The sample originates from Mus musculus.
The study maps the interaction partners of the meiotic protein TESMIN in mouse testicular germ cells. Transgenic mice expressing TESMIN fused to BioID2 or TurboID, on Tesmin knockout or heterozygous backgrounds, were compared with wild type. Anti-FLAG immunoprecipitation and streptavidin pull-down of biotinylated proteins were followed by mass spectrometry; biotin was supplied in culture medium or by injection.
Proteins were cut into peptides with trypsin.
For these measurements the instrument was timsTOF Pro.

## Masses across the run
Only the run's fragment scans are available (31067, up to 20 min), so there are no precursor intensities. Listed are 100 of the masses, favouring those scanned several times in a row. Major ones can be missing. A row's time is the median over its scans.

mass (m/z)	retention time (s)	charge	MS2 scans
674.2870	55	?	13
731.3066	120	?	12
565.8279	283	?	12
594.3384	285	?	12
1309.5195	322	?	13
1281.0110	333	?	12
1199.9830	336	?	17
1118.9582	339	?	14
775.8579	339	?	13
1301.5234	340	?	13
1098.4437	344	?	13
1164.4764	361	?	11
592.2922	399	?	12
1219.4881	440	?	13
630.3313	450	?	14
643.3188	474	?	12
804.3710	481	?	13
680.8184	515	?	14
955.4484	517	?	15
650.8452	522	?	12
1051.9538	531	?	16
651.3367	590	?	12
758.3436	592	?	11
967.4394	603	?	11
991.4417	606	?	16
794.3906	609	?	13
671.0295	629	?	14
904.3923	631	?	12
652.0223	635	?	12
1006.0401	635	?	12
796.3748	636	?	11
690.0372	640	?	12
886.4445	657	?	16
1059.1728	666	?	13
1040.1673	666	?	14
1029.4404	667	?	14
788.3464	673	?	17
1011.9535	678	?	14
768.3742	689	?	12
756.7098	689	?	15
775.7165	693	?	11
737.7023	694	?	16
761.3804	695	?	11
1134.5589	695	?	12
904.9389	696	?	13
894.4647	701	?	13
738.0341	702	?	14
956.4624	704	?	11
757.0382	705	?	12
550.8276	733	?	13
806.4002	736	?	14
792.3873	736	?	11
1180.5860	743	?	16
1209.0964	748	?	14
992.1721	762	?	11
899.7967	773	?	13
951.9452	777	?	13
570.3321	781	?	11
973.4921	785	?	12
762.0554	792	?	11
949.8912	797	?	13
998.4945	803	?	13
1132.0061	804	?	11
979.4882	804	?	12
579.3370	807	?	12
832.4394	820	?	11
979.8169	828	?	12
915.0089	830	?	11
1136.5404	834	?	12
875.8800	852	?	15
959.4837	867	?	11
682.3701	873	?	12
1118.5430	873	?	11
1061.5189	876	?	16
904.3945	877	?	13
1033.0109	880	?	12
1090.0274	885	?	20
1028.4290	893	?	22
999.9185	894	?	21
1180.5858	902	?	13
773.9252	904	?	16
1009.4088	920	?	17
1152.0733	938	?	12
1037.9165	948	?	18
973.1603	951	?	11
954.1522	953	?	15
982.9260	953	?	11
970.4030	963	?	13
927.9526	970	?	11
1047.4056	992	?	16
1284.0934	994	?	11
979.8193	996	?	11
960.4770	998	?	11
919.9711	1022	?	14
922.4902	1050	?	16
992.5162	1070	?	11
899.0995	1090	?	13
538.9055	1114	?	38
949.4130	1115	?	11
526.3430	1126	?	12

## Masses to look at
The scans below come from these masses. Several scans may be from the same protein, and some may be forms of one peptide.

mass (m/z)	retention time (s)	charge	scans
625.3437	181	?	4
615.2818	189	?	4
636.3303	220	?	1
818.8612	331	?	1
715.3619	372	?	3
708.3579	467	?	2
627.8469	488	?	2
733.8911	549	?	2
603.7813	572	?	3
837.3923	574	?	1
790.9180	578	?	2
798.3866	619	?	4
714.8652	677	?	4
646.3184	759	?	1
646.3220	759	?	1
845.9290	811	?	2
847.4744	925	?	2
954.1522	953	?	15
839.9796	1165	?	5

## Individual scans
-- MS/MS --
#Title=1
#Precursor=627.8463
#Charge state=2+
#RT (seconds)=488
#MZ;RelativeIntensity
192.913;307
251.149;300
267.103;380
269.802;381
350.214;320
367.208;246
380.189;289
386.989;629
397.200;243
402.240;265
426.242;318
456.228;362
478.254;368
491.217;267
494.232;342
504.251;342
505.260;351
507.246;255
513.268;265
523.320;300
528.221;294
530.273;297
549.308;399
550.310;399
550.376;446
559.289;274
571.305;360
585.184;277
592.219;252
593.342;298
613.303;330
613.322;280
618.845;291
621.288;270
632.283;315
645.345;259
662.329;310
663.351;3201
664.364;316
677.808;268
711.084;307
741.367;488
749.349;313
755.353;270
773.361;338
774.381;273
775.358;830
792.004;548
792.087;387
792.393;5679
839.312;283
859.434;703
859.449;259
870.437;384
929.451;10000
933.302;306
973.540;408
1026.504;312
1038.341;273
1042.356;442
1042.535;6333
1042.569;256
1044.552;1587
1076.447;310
Proposed sequence: IVIHENFINR, high
Source protein: Serine protease 46 (Prss46, Q5M8S2)
Labelled peaks: {"int. IH": 251.149, "int. VIH": 350.214, "int. IHE": 380.189, "y3": 402.240, "y7-H2O++": 456.228, "int. IHEN": 494.232, "y4": 549.308, "y9++": 571.305, "p-H2O++": 618.845, "y5": 663.351, "y6-H2O": 774.381, "y6-NH3": 775.358, "y6": 792.393, "y7": 929.451, "y8": 1042.535}

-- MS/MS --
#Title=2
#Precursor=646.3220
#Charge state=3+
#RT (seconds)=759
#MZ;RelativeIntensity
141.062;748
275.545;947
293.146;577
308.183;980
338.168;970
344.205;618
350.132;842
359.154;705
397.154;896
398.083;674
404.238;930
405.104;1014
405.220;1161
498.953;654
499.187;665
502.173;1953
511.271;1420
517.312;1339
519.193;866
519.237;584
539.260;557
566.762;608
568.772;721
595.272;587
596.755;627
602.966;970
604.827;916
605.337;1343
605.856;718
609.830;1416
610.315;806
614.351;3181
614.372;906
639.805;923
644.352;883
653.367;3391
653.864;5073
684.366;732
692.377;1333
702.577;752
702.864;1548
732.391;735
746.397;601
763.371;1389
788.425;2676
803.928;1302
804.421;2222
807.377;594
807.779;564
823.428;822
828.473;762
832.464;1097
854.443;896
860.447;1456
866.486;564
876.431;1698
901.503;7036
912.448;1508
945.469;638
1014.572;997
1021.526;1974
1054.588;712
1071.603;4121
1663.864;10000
Proposed sequence: [+42.0106]-AC[+57.0215]GSVDPHGLLSSPLASAR, high
Source protein: Serine protease 46 (Prss46, Q5M8S2)
Labelled peaks: {"int. GSVD": 359.154, "int. PHGL": 405.220, "y5": 517.312, "int. PHGLLS": 605.337, "y6": 614.372, "y13-H2O++": 644.352, "y13++": 653.367, "y13++ 13C": 653.864, "y7-NH3": 684.366, "y8": 788.425, "y16++": 803.928, "y17-H2O++": 823.428, "y9": 901.503, "y18++": 912.448, "y11-NH3": 1054.588, "y11": 1071.603, "y17": 1663.864}

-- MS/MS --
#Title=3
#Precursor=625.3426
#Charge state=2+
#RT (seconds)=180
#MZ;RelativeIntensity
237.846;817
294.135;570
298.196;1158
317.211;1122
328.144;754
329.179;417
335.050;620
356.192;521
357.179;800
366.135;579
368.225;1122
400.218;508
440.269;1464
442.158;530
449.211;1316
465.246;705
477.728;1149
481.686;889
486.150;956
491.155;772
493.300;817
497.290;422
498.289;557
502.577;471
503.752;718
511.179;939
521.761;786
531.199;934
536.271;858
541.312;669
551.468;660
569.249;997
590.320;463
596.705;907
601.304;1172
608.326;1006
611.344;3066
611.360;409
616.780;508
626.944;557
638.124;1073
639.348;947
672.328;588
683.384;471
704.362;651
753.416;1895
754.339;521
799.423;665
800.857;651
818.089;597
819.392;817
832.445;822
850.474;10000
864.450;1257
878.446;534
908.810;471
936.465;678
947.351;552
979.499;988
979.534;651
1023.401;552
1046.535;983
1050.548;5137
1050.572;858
Proposed sequence: AKAEPAAPQAPAK, high
Source protein: Myosin light chain 6B (Myl6b, Q8CI43)
Labelled peaks: {"int. KAE": 329.179, "y4-H2O": 368.225, "b4": 400.218, "int. PAAPQ": 465.246, "y6": 611.344, "b7": 639.348, "y8": 753.416, "y9": 850.474, "b9": 864.450, "y10": 979.534, "y11": 1050.548}

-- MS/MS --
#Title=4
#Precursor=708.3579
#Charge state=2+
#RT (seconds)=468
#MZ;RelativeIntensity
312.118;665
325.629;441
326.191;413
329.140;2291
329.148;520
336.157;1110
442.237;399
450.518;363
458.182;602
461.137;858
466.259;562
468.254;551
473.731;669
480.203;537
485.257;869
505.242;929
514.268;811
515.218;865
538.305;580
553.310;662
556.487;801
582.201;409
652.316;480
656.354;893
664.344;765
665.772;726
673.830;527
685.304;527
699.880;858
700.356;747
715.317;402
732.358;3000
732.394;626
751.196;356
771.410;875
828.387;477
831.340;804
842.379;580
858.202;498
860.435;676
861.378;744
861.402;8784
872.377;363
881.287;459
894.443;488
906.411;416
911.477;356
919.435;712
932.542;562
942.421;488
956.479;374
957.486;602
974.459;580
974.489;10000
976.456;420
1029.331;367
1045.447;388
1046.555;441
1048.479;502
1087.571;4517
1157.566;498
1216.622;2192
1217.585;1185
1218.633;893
Proposed sequence: AQELIENINESR, high
Source protein: Synaptonemal complex central element protein 2 (Syce2, Q505B8)
Labelled peaks: {"b3-NH3": 312.118, "b3": 329.148, "b4": 442.237, "int. ELIE": 485.257, "y4": 505.242, "y6": 732.358, "y7": 861.402, "b8-NH3": 894.443, "b8": 911.477, "y8-H2O": 956.479, "y8": 974.489, "y9": 1087.571, "y10": 1216.622}

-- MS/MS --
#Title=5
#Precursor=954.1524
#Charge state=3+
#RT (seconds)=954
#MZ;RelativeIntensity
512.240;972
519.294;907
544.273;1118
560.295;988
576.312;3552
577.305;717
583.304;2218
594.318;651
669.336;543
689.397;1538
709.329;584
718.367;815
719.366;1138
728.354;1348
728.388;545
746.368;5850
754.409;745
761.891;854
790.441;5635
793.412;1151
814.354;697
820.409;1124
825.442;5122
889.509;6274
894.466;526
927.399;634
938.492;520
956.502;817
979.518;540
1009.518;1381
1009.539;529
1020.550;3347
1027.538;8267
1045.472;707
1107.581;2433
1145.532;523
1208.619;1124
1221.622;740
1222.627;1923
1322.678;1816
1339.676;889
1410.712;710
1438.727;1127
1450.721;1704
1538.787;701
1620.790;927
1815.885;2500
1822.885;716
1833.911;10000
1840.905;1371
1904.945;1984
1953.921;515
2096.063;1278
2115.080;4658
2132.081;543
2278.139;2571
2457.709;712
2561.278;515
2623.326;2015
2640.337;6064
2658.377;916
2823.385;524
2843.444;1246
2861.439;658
Proposed sequence: TTPPSVYPLAPGSAAQTNSMVTLGC[+57.0215]LVK, high
Source protein: Ig gamma-1 chain C region, membrane-bound form (Ighg1, P01869)
Labelled peaks: {"int. PGSAAQ": 512.240, "y4": 519.294, "int. PPSVY": 544.273, "y5": 576.312, "b6": 583.304, "y6": 689.397, "a7": 718.367, "b7-H2O": 728.354, "b7": 746.368, "y7": 790.441, "y8": 889.509, "b9-H2O": 938.492, "b9": 956.502, "y20++": 1009.518, "b10-H2O": 1009.539, "y9": 1020.550, "b10": 1027.538, "y10": 1107.581, "y11": 1221.622, "y12": 1322.678, "b14": 1339.676, "b15": 1410.712, "y13": 1450.721, "b16": 1538.787, "y18-H2O": 1815.885, "b19-H2O": 1822.885, "y18": 1833.911, "b19": 1840.905, "y19": 1904.945, "b20-H2O": 1953.921, "y21": 2115.080, "y22": 2278.139, "y25": 2561.278, "y26-H2O": 2640.337, "y26": 2658.377}

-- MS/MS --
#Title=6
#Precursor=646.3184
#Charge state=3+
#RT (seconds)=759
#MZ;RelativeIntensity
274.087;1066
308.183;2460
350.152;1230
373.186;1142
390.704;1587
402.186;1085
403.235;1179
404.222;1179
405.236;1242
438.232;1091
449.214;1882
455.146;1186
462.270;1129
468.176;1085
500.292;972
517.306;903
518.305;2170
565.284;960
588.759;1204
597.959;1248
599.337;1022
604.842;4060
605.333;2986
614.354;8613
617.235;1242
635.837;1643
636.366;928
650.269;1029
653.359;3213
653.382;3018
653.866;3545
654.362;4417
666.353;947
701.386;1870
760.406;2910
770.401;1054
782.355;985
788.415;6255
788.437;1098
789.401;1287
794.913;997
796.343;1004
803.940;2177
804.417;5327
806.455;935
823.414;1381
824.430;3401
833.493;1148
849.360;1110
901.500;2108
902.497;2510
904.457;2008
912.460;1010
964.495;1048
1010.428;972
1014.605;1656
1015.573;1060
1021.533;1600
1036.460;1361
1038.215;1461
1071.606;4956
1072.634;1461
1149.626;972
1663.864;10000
The same precursor as scan 2 and at about the same time. The peaks in common include scan 2's y5, y8, y9, y11, y13++, y16++, y17 and y18++.
Proposed sequence: [+42.0106]-AC[+57.0215]GSVDPHGLLSSPLASAR, high
Source protein: Serine protease 46 (Prss46, Q5M8S2)
Labelled peaks: {"b2": 274.087, "y4": 404.222, "int. VDPH": 449.214, "y5-NH3": 500.292, "y5": 517.306, "int. PHGLL": 518.305, "y12++": 604.842, "int. PHGLLS": 605.333, "y6": 614.354, "y13++": 653.359, "y13++ 13C": 653.866, "y13++ 13C2": 654.362, "y7": 701.386, "y15++": 760.406, "y8-H2O": 770.401, "y8": 788.437, "y16-H2O++": 794.913, "y16++": 803.940, "y9": 901.500, "y18++": 912.460, "y10": 1014.605, "b10": 1036.460, "y11": 1071.606, "y17": 1663.864}

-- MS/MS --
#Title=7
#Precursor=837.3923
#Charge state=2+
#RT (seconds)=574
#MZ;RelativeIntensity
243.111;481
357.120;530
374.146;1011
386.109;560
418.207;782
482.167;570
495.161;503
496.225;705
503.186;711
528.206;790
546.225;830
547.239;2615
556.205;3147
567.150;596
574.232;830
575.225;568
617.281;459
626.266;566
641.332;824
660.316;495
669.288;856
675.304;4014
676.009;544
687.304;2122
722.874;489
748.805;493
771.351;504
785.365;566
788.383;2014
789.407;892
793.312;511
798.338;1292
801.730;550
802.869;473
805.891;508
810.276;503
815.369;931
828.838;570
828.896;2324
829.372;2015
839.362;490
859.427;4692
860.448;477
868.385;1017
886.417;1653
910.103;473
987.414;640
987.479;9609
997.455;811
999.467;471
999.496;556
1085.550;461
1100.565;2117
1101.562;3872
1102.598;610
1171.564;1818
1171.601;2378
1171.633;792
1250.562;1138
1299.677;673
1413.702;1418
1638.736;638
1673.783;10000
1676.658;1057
Proposed sequence: EMNQALQALQEENR, high
Source protein: Protein chibby homolog 2 (Cby2, Q32MG2)
Labelled peaks: {"b3-H2O": 357.120, "int. MNQ": 374.146, "y3": 418.207, "b4": 503.186, "y4": 547.239, "b5": 574.232, "y11-H2O++": 641.332, "y5": 675.304, "b6": 687.304, "y6-NH3": 771.351, "y6": 788.383, "b7-NH3": 798.338, "b7": 815.369, "p-NH3++": 828.896, "y7": 859.427, "b8-H2O": 868.385, "b8": 886.417, "y8": 987.479, "b9": 999.496, "y9": 1100.565, "y10": 1171.601, "y11": 1299.677, "y12": 1413.702, "p": 1673.783}

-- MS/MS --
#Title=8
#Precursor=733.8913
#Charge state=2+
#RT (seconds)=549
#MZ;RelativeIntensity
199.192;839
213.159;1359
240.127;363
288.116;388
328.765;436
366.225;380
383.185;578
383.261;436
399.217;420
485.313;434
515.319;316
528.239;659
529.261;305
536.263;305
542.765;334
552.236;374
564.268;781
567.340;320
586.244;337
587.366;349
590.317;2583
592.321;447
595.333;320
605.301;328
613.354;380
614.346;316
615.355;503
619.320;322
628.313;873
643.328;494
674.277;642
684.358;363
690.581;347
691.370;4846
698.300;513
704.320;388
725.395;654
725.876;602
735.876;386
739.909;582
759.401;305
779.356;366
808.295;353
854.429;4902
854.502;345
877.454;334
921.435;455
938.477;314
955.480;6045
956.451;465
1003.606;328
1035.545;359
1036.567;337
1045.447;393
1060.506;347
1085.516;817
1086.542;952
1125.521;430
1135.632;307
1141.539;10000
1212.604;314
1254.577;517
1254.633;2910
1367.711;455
Proposed sequence: VLLGETYTGTSVAR, high
Source protein: Serine/threonine-protein kinase LMTK2 (Lmtk2, Q3TYD6)
Labelled peaks: {"b2": 213.159, "int. GET": 288.116, "b4": 383.261, "y10++": 542.765, "y6": 590.317, "b6-H2O": 595.333, "b6": 613.354, "y13++": 684.358, "y7": 691.370, "y8": 854.429, "b8": 877.454, "y9": 955.480, "b10": 1035.545, "y11": 1141.539, "y12": 1254.633, "y13": 1367.711}

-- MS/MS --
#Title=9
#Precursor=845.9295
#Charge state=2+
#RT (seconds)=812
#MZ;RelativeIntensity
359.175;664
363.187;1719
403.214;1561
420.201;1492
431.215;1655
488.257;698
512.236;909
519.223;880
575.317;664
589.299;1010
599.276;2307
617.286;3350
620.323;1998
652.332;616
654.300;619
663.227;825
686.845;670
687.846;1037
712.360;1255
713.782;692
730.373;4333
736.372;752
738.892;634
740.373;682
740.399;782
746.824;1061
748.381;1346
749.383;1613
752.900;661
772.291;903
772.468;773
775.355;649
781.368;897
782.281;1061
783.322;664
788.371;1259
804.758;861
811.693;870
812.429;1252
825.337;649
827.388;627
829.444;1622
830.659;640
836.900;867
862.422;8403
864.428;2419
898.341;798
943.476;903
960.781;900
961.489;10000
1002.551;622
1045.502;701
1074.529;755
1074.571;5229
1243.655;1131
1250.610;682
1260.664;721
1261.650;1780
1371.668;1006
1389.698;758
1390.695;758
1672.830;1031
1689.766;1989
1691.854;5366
Proposed sequence: TSIEWIVNQTVGSEK, high
Source protein: Ly6/PLAUR domain containing 10 (Lypd10, Q810N3)
Labelled peaks: {"y3": 363.187, "a4": 403.214, "y4": 420.201, "b4": 431.215, "a5": 589.299, "b5-H2O": 599.276, "b5": 617.286, "y6": 620.323, "y12-NH3++": 686.845, "b6-H2O": 712.360, "b6": 730.373, "y7": 748.381, "b7": 829.444, "y8": 862.422, "b8": 943.476, "y9": 961.489, "y10": 1074.571, "y11": 1260.664, "y12-H2O": 1371.668, "y12": 1389.698, "y12 13C": 1390.695}

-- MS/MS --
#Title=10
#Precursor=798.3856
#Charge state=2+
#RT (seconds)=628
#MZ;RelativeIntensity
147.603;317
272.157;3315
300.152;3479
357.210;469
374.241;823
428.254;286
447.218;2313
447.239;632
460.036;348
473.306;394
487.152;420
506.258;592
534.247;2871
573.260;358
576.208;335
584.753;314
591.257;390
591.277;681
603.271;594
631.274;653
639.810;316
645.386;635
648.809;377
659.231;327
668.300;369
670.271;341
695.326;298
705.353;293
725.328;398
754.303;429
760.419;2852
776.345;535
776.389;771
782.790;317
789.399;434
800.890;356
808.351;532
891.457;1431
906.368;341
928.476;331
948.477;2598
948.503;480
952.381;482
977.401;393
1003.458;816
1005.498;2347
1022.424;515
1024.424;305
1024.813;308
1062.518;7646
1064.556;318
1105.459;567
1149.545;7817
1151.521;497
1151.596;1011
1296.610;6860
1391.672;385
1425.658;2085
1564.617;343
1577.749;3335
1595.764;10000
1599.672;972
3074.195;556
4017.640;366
Proposed sequence: not identified

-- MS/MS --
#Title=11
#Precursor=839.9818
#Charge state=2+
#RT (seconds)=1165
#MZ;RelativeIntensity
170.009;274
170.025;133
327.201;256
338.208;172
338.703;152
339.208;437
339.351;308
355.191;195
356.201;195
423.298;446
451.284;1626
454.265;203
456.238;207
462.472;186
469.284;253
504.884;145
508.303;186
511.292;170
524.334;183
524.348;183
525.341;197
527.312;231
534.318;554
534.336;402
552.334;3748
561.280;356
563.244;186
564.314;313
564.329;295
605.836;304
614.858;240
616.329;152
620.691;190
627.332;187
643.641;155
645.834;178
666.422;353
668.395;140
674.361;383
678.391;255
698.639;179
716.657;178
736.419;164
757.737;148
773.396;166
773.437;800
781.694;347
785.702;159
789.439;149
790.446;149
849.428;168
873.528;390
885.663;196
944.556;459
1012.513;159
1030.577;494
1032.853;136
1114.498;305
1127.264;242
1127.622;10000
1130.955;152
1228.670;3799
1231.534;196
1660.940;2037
Proposed sequence: [-17.0265]-QLLLTPSAVVIVEDAK, high
Source protein: Unconventional myosin-Ic (Myo1c, Q9WTI7)
Labelled peaks: {"b3": 338.208, "b4": 451.284, "int. PSAVV": 454.265, "b5-H2O": 534.336, "b5": 552.334, "y5": 561.280, "y11++": 564.314, "y12-H2O++": 605.836, "y6": 674.361, "b7": 736.419, "y7": 773.437, "b8-H2O": 789.439, "b8-NH3": 790.446, "y10": 1030.577, "y11": 1127.622, "y12": 1228.670}

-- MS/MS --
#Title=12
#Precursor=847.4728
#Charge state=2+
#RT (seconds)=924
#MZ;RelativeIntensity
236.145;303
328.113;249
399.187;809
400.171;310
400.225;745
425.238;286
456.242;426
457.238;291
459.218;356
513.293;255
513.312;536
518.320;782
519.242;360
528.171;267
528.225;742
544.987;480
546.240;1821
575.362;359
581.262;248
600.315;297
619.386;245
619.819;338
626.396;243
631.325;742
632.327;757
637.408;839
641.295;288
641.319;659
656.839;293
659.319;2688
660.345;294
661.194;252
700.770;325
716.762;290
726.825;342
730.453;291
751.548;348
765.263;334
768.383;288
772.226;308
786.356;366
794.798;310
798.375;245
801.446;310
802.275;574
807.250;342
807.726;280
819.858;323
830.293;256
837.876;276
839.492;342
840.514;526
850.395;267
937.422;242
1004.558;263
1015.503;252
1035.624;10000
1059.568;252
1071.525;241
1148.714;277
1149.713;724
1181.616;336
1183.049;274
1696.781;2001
Proposed sequence: SESLEIPVNVILPQR, fairly high
Source protein: Protein chibby homolog 2 (Cby2, Q32MG2)
Labelled peaks: {"b4-H2O": 399.187, "y3": 400.225, "y4": 513.312, "y9++": 518.320, "b5-H2O": 528.225, "b5": 546.240, "y5": 626.396, "a6": 631.325, "b6-H2O": 641.319, "b6": 659.319, "y9": 1035.624, "y10": 1148.714}

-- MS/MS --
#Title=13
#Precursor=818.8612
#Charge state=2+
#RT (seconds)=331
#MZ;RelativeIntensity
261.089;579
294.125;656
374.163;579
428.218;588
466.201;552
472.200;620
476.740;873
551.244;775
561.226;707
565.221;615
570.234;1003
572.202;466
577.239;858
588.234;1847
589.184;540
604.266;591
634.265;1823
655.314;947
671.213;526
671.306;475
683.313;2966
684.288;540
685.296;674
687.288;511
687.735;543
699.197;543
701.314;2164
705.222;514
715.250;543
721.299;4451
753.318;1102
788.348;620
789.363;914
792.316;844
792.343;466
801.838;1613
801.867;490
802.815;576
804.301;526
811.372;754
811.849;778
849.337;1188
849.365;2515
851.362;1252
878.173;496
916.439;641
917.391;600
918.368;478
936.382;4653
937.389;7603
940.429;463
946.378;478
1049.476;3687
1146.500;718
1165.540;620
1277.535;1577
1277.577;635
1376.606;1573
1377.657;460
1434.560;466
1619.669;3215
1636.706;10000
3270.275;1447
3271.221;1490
Proposed sequence: EMVNNLSGASGEEDGK, high
Source protein: Protein chibby homolog 2 (Cby2, Q32MG2)
Labelled peaks: {"b2": 261.089, "b5-H2O": 570.234, "y5": 577.239, "b5": 588.234, "y6": 634.265, "b6-H2O": 683.313, "b6-NH3": 684.288, "b6": 701.314, "y7": 721.299, "b7": 788.348, "y8": 792.343, "y9": 849.365, "y10-H2O": 918.368, "y10": 936.382, "y11": 1049.476, "y12-NH3": 1146.500, "y13": 1277.577, "y14": 1376.606, "p": 1636.706}

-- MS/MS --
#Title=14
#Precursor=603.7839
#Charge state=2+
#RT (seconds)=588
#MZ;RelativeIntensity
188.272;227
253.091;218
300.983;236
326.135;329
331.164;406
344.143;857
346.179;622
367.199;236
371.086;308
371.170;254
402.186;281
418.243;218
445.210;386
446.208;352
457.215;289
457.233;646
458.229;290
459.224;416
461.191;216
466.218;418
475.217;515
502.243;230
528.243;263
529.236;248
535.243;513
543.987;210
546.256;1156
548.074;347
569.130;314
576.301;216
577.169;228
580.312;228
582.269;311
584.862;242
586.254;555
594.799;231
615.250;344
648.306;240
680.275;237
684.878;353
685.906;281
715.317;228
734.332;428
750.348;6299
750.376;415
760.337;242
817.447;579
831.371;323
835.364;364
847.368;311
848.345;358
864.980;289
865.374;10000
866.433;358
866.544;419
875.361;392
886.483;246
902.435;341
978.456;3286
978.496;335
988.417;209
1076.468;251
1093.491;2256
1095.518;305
Proposed sequence: LDIDFGAEGNR, high
Source protein: Prion-like protein doppel (Prnd, Q9QUG3)
Labelled peaks: {"int. DID": 344.143, "y3": 346.179, "y4-H2O": 457.215, "b4": 457.233, "y4": 475.217, "y5-H2O": 528.243, "y5-NH3": 529.236, "y5": 546.256, "y6-NH3": 586.254, "y7": 750.348, "y8-H2O": 847.368, "y8-NH3": 848.345, "y8": 865.374, "y9": 978.456, "y10-NH3": 1076.468, "y10": 1093.491}

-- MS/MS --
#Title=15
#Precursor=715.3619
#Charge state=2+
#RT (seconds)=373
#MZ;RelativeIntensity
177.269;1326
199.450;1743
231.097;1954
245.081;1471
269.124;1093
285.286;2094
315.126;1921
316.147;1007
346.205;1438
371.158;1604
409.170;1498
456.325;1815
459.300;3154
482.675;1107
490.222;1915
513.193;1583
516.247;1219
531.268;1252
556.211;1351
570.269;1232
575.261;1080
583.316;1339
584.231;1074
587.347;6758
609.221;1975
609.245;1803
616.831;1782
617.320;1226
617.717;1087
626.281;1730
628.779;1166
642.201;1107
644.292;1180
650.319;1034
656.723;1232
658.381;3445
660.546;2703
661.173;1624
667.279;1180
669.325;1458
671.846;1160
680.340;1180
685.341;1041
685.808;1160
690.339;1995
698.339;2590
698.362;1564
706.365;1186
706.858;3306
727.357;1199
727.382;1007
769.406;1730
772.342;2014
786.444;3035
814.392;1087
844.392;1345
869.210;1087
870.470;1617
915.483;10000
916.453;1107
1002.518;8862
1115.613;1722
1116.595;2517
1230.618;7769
Proposed sequence: AQDLSEQAGALQAK, high
Source protein: RIMS-binding protein 3 (Rimbp3, Q3V0F0)
Labelled peaks: {"b3": 315.126, "int. DLS": 316.147, "y3": 346.205, "y4": 459.300, "y6": 587.347, "b6-H2O": 626.281, "b6": 644.292, "y7": 658.381, "p-H2O++": 706.365, "p-NH3++": 706.858, "y8-NH3": 769.406, "b7": 772.342, "y8": 786.444, "y9": 915.483, "y10": 1002.518, "y11": 1115.613, "y12": 1230.618}

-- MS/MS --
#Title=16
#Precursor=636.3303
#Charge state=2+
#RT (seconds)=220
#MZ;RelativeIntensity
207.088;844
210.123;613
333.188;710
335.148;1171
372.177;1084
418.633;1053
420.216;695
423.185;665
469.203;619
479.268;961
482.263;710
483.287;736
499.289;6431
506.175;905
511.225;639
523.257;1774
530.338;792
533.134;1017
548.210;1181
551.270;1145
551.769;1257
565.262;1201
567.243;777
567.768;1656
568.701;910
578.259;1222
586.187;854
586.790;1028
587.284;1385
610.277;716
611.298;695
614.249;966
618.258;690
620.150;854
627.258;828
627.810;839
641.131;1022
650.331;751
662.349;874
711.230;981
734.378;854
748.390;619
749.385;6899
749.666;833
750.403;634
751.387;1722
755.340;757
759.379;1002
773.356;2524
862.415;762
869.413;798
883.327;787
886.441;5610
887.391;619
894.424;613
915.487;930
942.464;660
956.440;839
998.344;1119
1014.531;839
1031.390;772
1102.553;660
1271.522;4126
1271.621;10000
Proposed sequence: VASQHSYPLNR, fairly high
Source protein: Protein chibby homolog 2 (Cby2, Q32MG2)
Labelled peaks: {"y4-NH3": 482.263, "y4": 499.289, "b5": 523.257, "y9++": 551.270, "y9++ 13C": 551.769, "y10++": 586.790, "b6": 610.277, "p-NH3++": 627.810, "y5": 662.349, "y6": 749.385, "b7-H2O": 755.340, "b7": 773.356, "y7-NH3": 869.413, "y7": 886.441}

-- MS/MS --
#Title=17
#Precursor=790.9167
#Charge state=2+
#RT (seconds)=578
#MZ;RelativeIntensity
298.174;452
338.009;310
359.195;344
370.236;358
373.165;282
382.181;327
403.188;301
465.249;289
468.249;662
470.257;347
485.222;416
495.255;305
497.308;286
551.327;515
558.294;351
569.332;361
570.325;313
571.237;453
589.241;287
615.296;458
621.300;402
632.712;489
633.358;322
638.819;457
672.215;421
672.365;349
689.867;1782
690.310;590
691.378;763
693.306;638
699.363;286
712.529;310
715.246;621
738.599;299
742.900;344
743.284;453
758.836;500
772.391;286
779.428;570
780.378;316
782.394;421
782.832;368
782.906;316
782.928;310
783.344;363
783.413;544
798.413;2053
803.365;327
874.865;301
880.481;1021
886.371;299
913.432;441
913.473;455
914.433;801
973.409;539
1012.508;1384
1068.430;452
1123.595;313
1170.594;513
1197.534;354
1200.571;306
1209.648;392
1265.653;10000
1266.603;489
Proposed sequence: TTLPGVVDGANNPGIR, fairly high
Source protein: Acid sphingomyelinase-like phosphodiesterase 3b (Smpdl3b, P58242)
Labelled peaks: {"b3-H2O": 298.174, "b5": 470.257, "b6-H2O": 551.327, "b6": 569.332, "y14++": 689.867, "p-NH3++": 782.394, "b8": 783.413, "y8": 798.413, "y9": 913.432, "y10": 1012.508, "y13": 1265.653}

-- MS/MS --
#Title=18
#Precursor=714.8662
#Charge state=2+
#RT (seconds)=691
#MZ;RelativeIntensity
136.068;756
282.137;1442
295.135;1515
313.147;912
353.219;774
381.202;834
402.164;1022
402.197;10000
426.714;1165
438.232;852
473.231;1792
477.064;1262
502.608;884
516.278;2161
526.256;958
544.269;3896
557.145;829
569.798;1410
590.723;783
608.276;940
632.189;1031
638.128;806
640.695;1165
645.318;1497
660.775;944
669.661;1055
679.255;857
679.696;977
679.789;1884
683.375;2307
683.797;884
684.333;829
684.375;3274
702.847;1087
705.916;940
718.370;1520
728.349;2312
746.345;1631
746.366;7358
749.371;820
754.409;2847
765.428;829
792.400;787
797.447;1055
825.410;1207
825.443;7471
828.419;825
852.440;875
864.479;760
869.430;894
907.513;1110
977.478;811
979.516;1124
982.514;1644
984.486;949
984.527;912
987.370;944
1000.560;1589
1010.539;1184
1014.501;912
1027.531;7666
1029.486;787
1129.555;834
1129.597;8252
Compared with scan 5, the neutral mass is about 1431.72 Da lighter. The peaks in common include scan 5's b7 and b10. Moved by the same mass: scan 5's y18 to 402.197 (y5 here), y19 to 473.231 (y6 here), y21 to 683.375 (y8 here).
Proposed sequence: TTPPSVYPLAPGSAA, fairly high
Source protein: Ig gamma-1 chain C region, membrane-bound form (Ighg1, P01869)
Labelled peaks: {"int. APGS": 313.147, "y5": 402.197, "y6": 473.231, "y8": 683.375, "a7": 718.370, "b7-H2O": 728.349, "b7": 746.366, "b8-H2O": 825.410, "y9-H2O": 828.419, "y11-H2O": 1014.501, "b10": 1027.531, "y12": 1129.597}

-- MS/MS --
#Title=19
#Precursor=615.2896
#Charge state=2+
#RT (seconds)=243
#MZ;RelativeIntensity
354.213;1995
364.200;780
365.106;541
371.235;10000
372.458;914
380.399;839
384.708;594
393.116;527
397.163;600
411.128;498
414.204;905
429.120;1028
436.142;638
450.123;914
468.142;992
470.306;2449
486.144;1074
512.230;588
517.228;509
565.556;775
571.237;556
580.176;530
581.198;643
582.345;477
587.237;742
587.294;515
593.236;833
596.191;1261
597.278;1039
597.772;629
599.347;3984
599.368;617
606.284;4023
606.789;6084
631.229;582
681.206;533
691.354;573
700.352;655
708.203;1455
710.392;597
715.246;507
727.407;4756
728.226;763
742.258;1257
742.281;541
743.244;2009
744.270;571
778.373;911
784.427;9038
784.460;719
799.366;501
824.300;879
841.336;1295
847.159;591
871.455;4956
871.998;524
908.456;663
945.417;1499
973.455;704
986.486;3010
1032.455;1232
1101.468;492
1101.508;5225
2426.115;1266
Proposed sequence: QDDSGQEVPVR, high
Source protein: Serine/threonine-protein kinase LMTK2 (Lmtk2, Q3TYD6)
Labelled peaks: {"y3-NH3": 354.213, "y6++": 364.200, "y3": 371.235, "b4-NH3": 429.120, "y4": 470.306, "b5-NH3": 486.144, "y5": 599.347, "p-H2O++": 606.284, "b6": 631.229, "y6": 727.407, "b7-H2O": 742.258, "b7-NH3": 743.244, "y7": 784.427, "b8-H2O": 841.336, "y8": 871.455, "y9": 986.486, "y10": 1101.508}

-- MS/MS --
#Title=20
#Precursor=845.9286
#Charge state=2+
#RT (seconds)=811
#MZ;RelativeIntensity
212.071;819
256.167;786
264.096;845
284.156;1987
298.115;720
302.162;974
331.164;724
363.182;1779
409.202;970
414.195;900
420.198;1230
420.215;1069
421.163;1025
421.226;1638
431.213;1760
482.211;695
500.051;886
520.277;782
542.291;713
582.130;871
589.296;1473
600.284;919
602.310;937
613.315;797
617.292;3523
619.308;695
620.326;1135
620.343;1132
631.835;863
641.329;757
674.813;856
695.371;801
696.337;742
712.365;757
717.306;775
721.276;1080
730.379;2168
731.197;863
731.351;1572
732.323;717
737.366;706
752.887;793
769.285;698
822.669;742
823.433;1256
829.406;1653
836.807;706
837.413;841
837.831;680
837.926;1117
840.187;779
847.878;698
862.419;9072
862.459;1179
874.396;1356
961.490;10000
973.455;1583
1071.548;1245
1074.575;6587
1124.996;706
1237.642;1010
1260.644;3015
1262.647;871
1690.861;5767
The same precursor as scan 9 and at about the same time. Recurring here: scan 9's b5, b6, y3, y6, y8, y9, y10 and y11.
Proposed sequence: TSIEWIVNQTVGSEK, high
Source protein: Ly6/PLAUR domain containing 10 (Lypd10, Q810N3)
Labelled peaks: {"b3-H2O": 284.156, "y3": 363.182, "y4": 420.215, "b4": 431.213, "a5": 589.296, "y6-H2O": 602.310, "b5": 617.292, "y6": 620.326, "b6-H2O": 712.365, "b6": 730.379, "y7-NH3": 731.351, "p-NH3++": 837.413, "y8": 862.419, "y9": 961.490, "b9": 1071.548, "y10": 1074.575, "y11": 1260.644, "p": 1690.861}

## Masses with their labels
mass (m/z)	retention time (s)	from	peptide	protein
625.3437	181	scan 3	AKAEPAAPQAPAK	Myl6b
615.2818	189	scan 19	QDDSGQEVPVR	Lmtk2
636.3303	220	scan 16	VASQHSYPLNR	Cby2
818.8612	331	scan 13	EMVNNLSGASGEEDGK	Cby2
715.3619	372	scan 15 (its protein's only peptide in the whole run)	AQDLSEQAGALQAK	Rimbp3 (rests on one peptide)
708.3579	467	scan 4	AQELIENINESR	Syce2
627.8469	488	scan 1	IVIHENFINR	Prss46
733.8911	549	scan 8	VLLGETYTGTSVAR	Lmtk2
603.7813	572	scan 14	LDIDFGAEGNR	Prnd
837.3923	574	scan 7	EMNQALQALQEENR	Cby2
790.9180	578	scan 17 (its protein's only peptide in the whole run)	TTLPGVVDGANNPGIR	Smpdl3b (rests on one peptide)
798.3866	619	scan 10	unknown	-
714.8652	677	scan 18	TTPPSVYPLAPGSAA	Ighg1
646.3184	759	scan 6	[+42.0106]-AC[+57.0215]GSVDPHGLLSSPLASAR	Prss46
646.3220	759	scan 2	[+42.0106]-AC[+57.0215]GSVDPHGLLSSPLASAR	Prss46
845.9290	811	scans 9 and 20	TSIEWIVNQTVGSEK	Lypd10
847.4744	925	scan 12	SESLEIPVNVILPQR	Cby2
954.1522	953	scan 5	TTPPSVYPLAPGSAAQTNSMVTLGC[+57.0215]LVK	Ighg1
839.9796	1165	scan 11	[-17.0265]-QLLLTPSAVVIVEDAK	Myo1c

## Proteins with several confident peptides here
- Scans 1, 2 and 6: 2 peptides of Serine protease 46 (Prss46, Q5M8S2). These scans cover residues 2-20 and 117-126 of its 314 residues.
- Scans 5 and 18: 2 peptides of Ig gamma-1 chain C region, membrane-bound form (Ighg1, P01869). These scans cover residues 3-30 of its 393 residues.
- Scans 7, 12, 13 and 16: 4 peptides of Protein chibby homolog 2 (Cby2, Q32MG2). These scans cover residues 39-53, 83-93, 326-341 and 358-371 of its 446 residues.
- Scans 8 and 19: 2 peptides of Serine/threonine-protein kinase LMTK2 (Lmtk2, Q3TYD6). These scans cover residues 150-163 and 521-531 of its 1471 residues.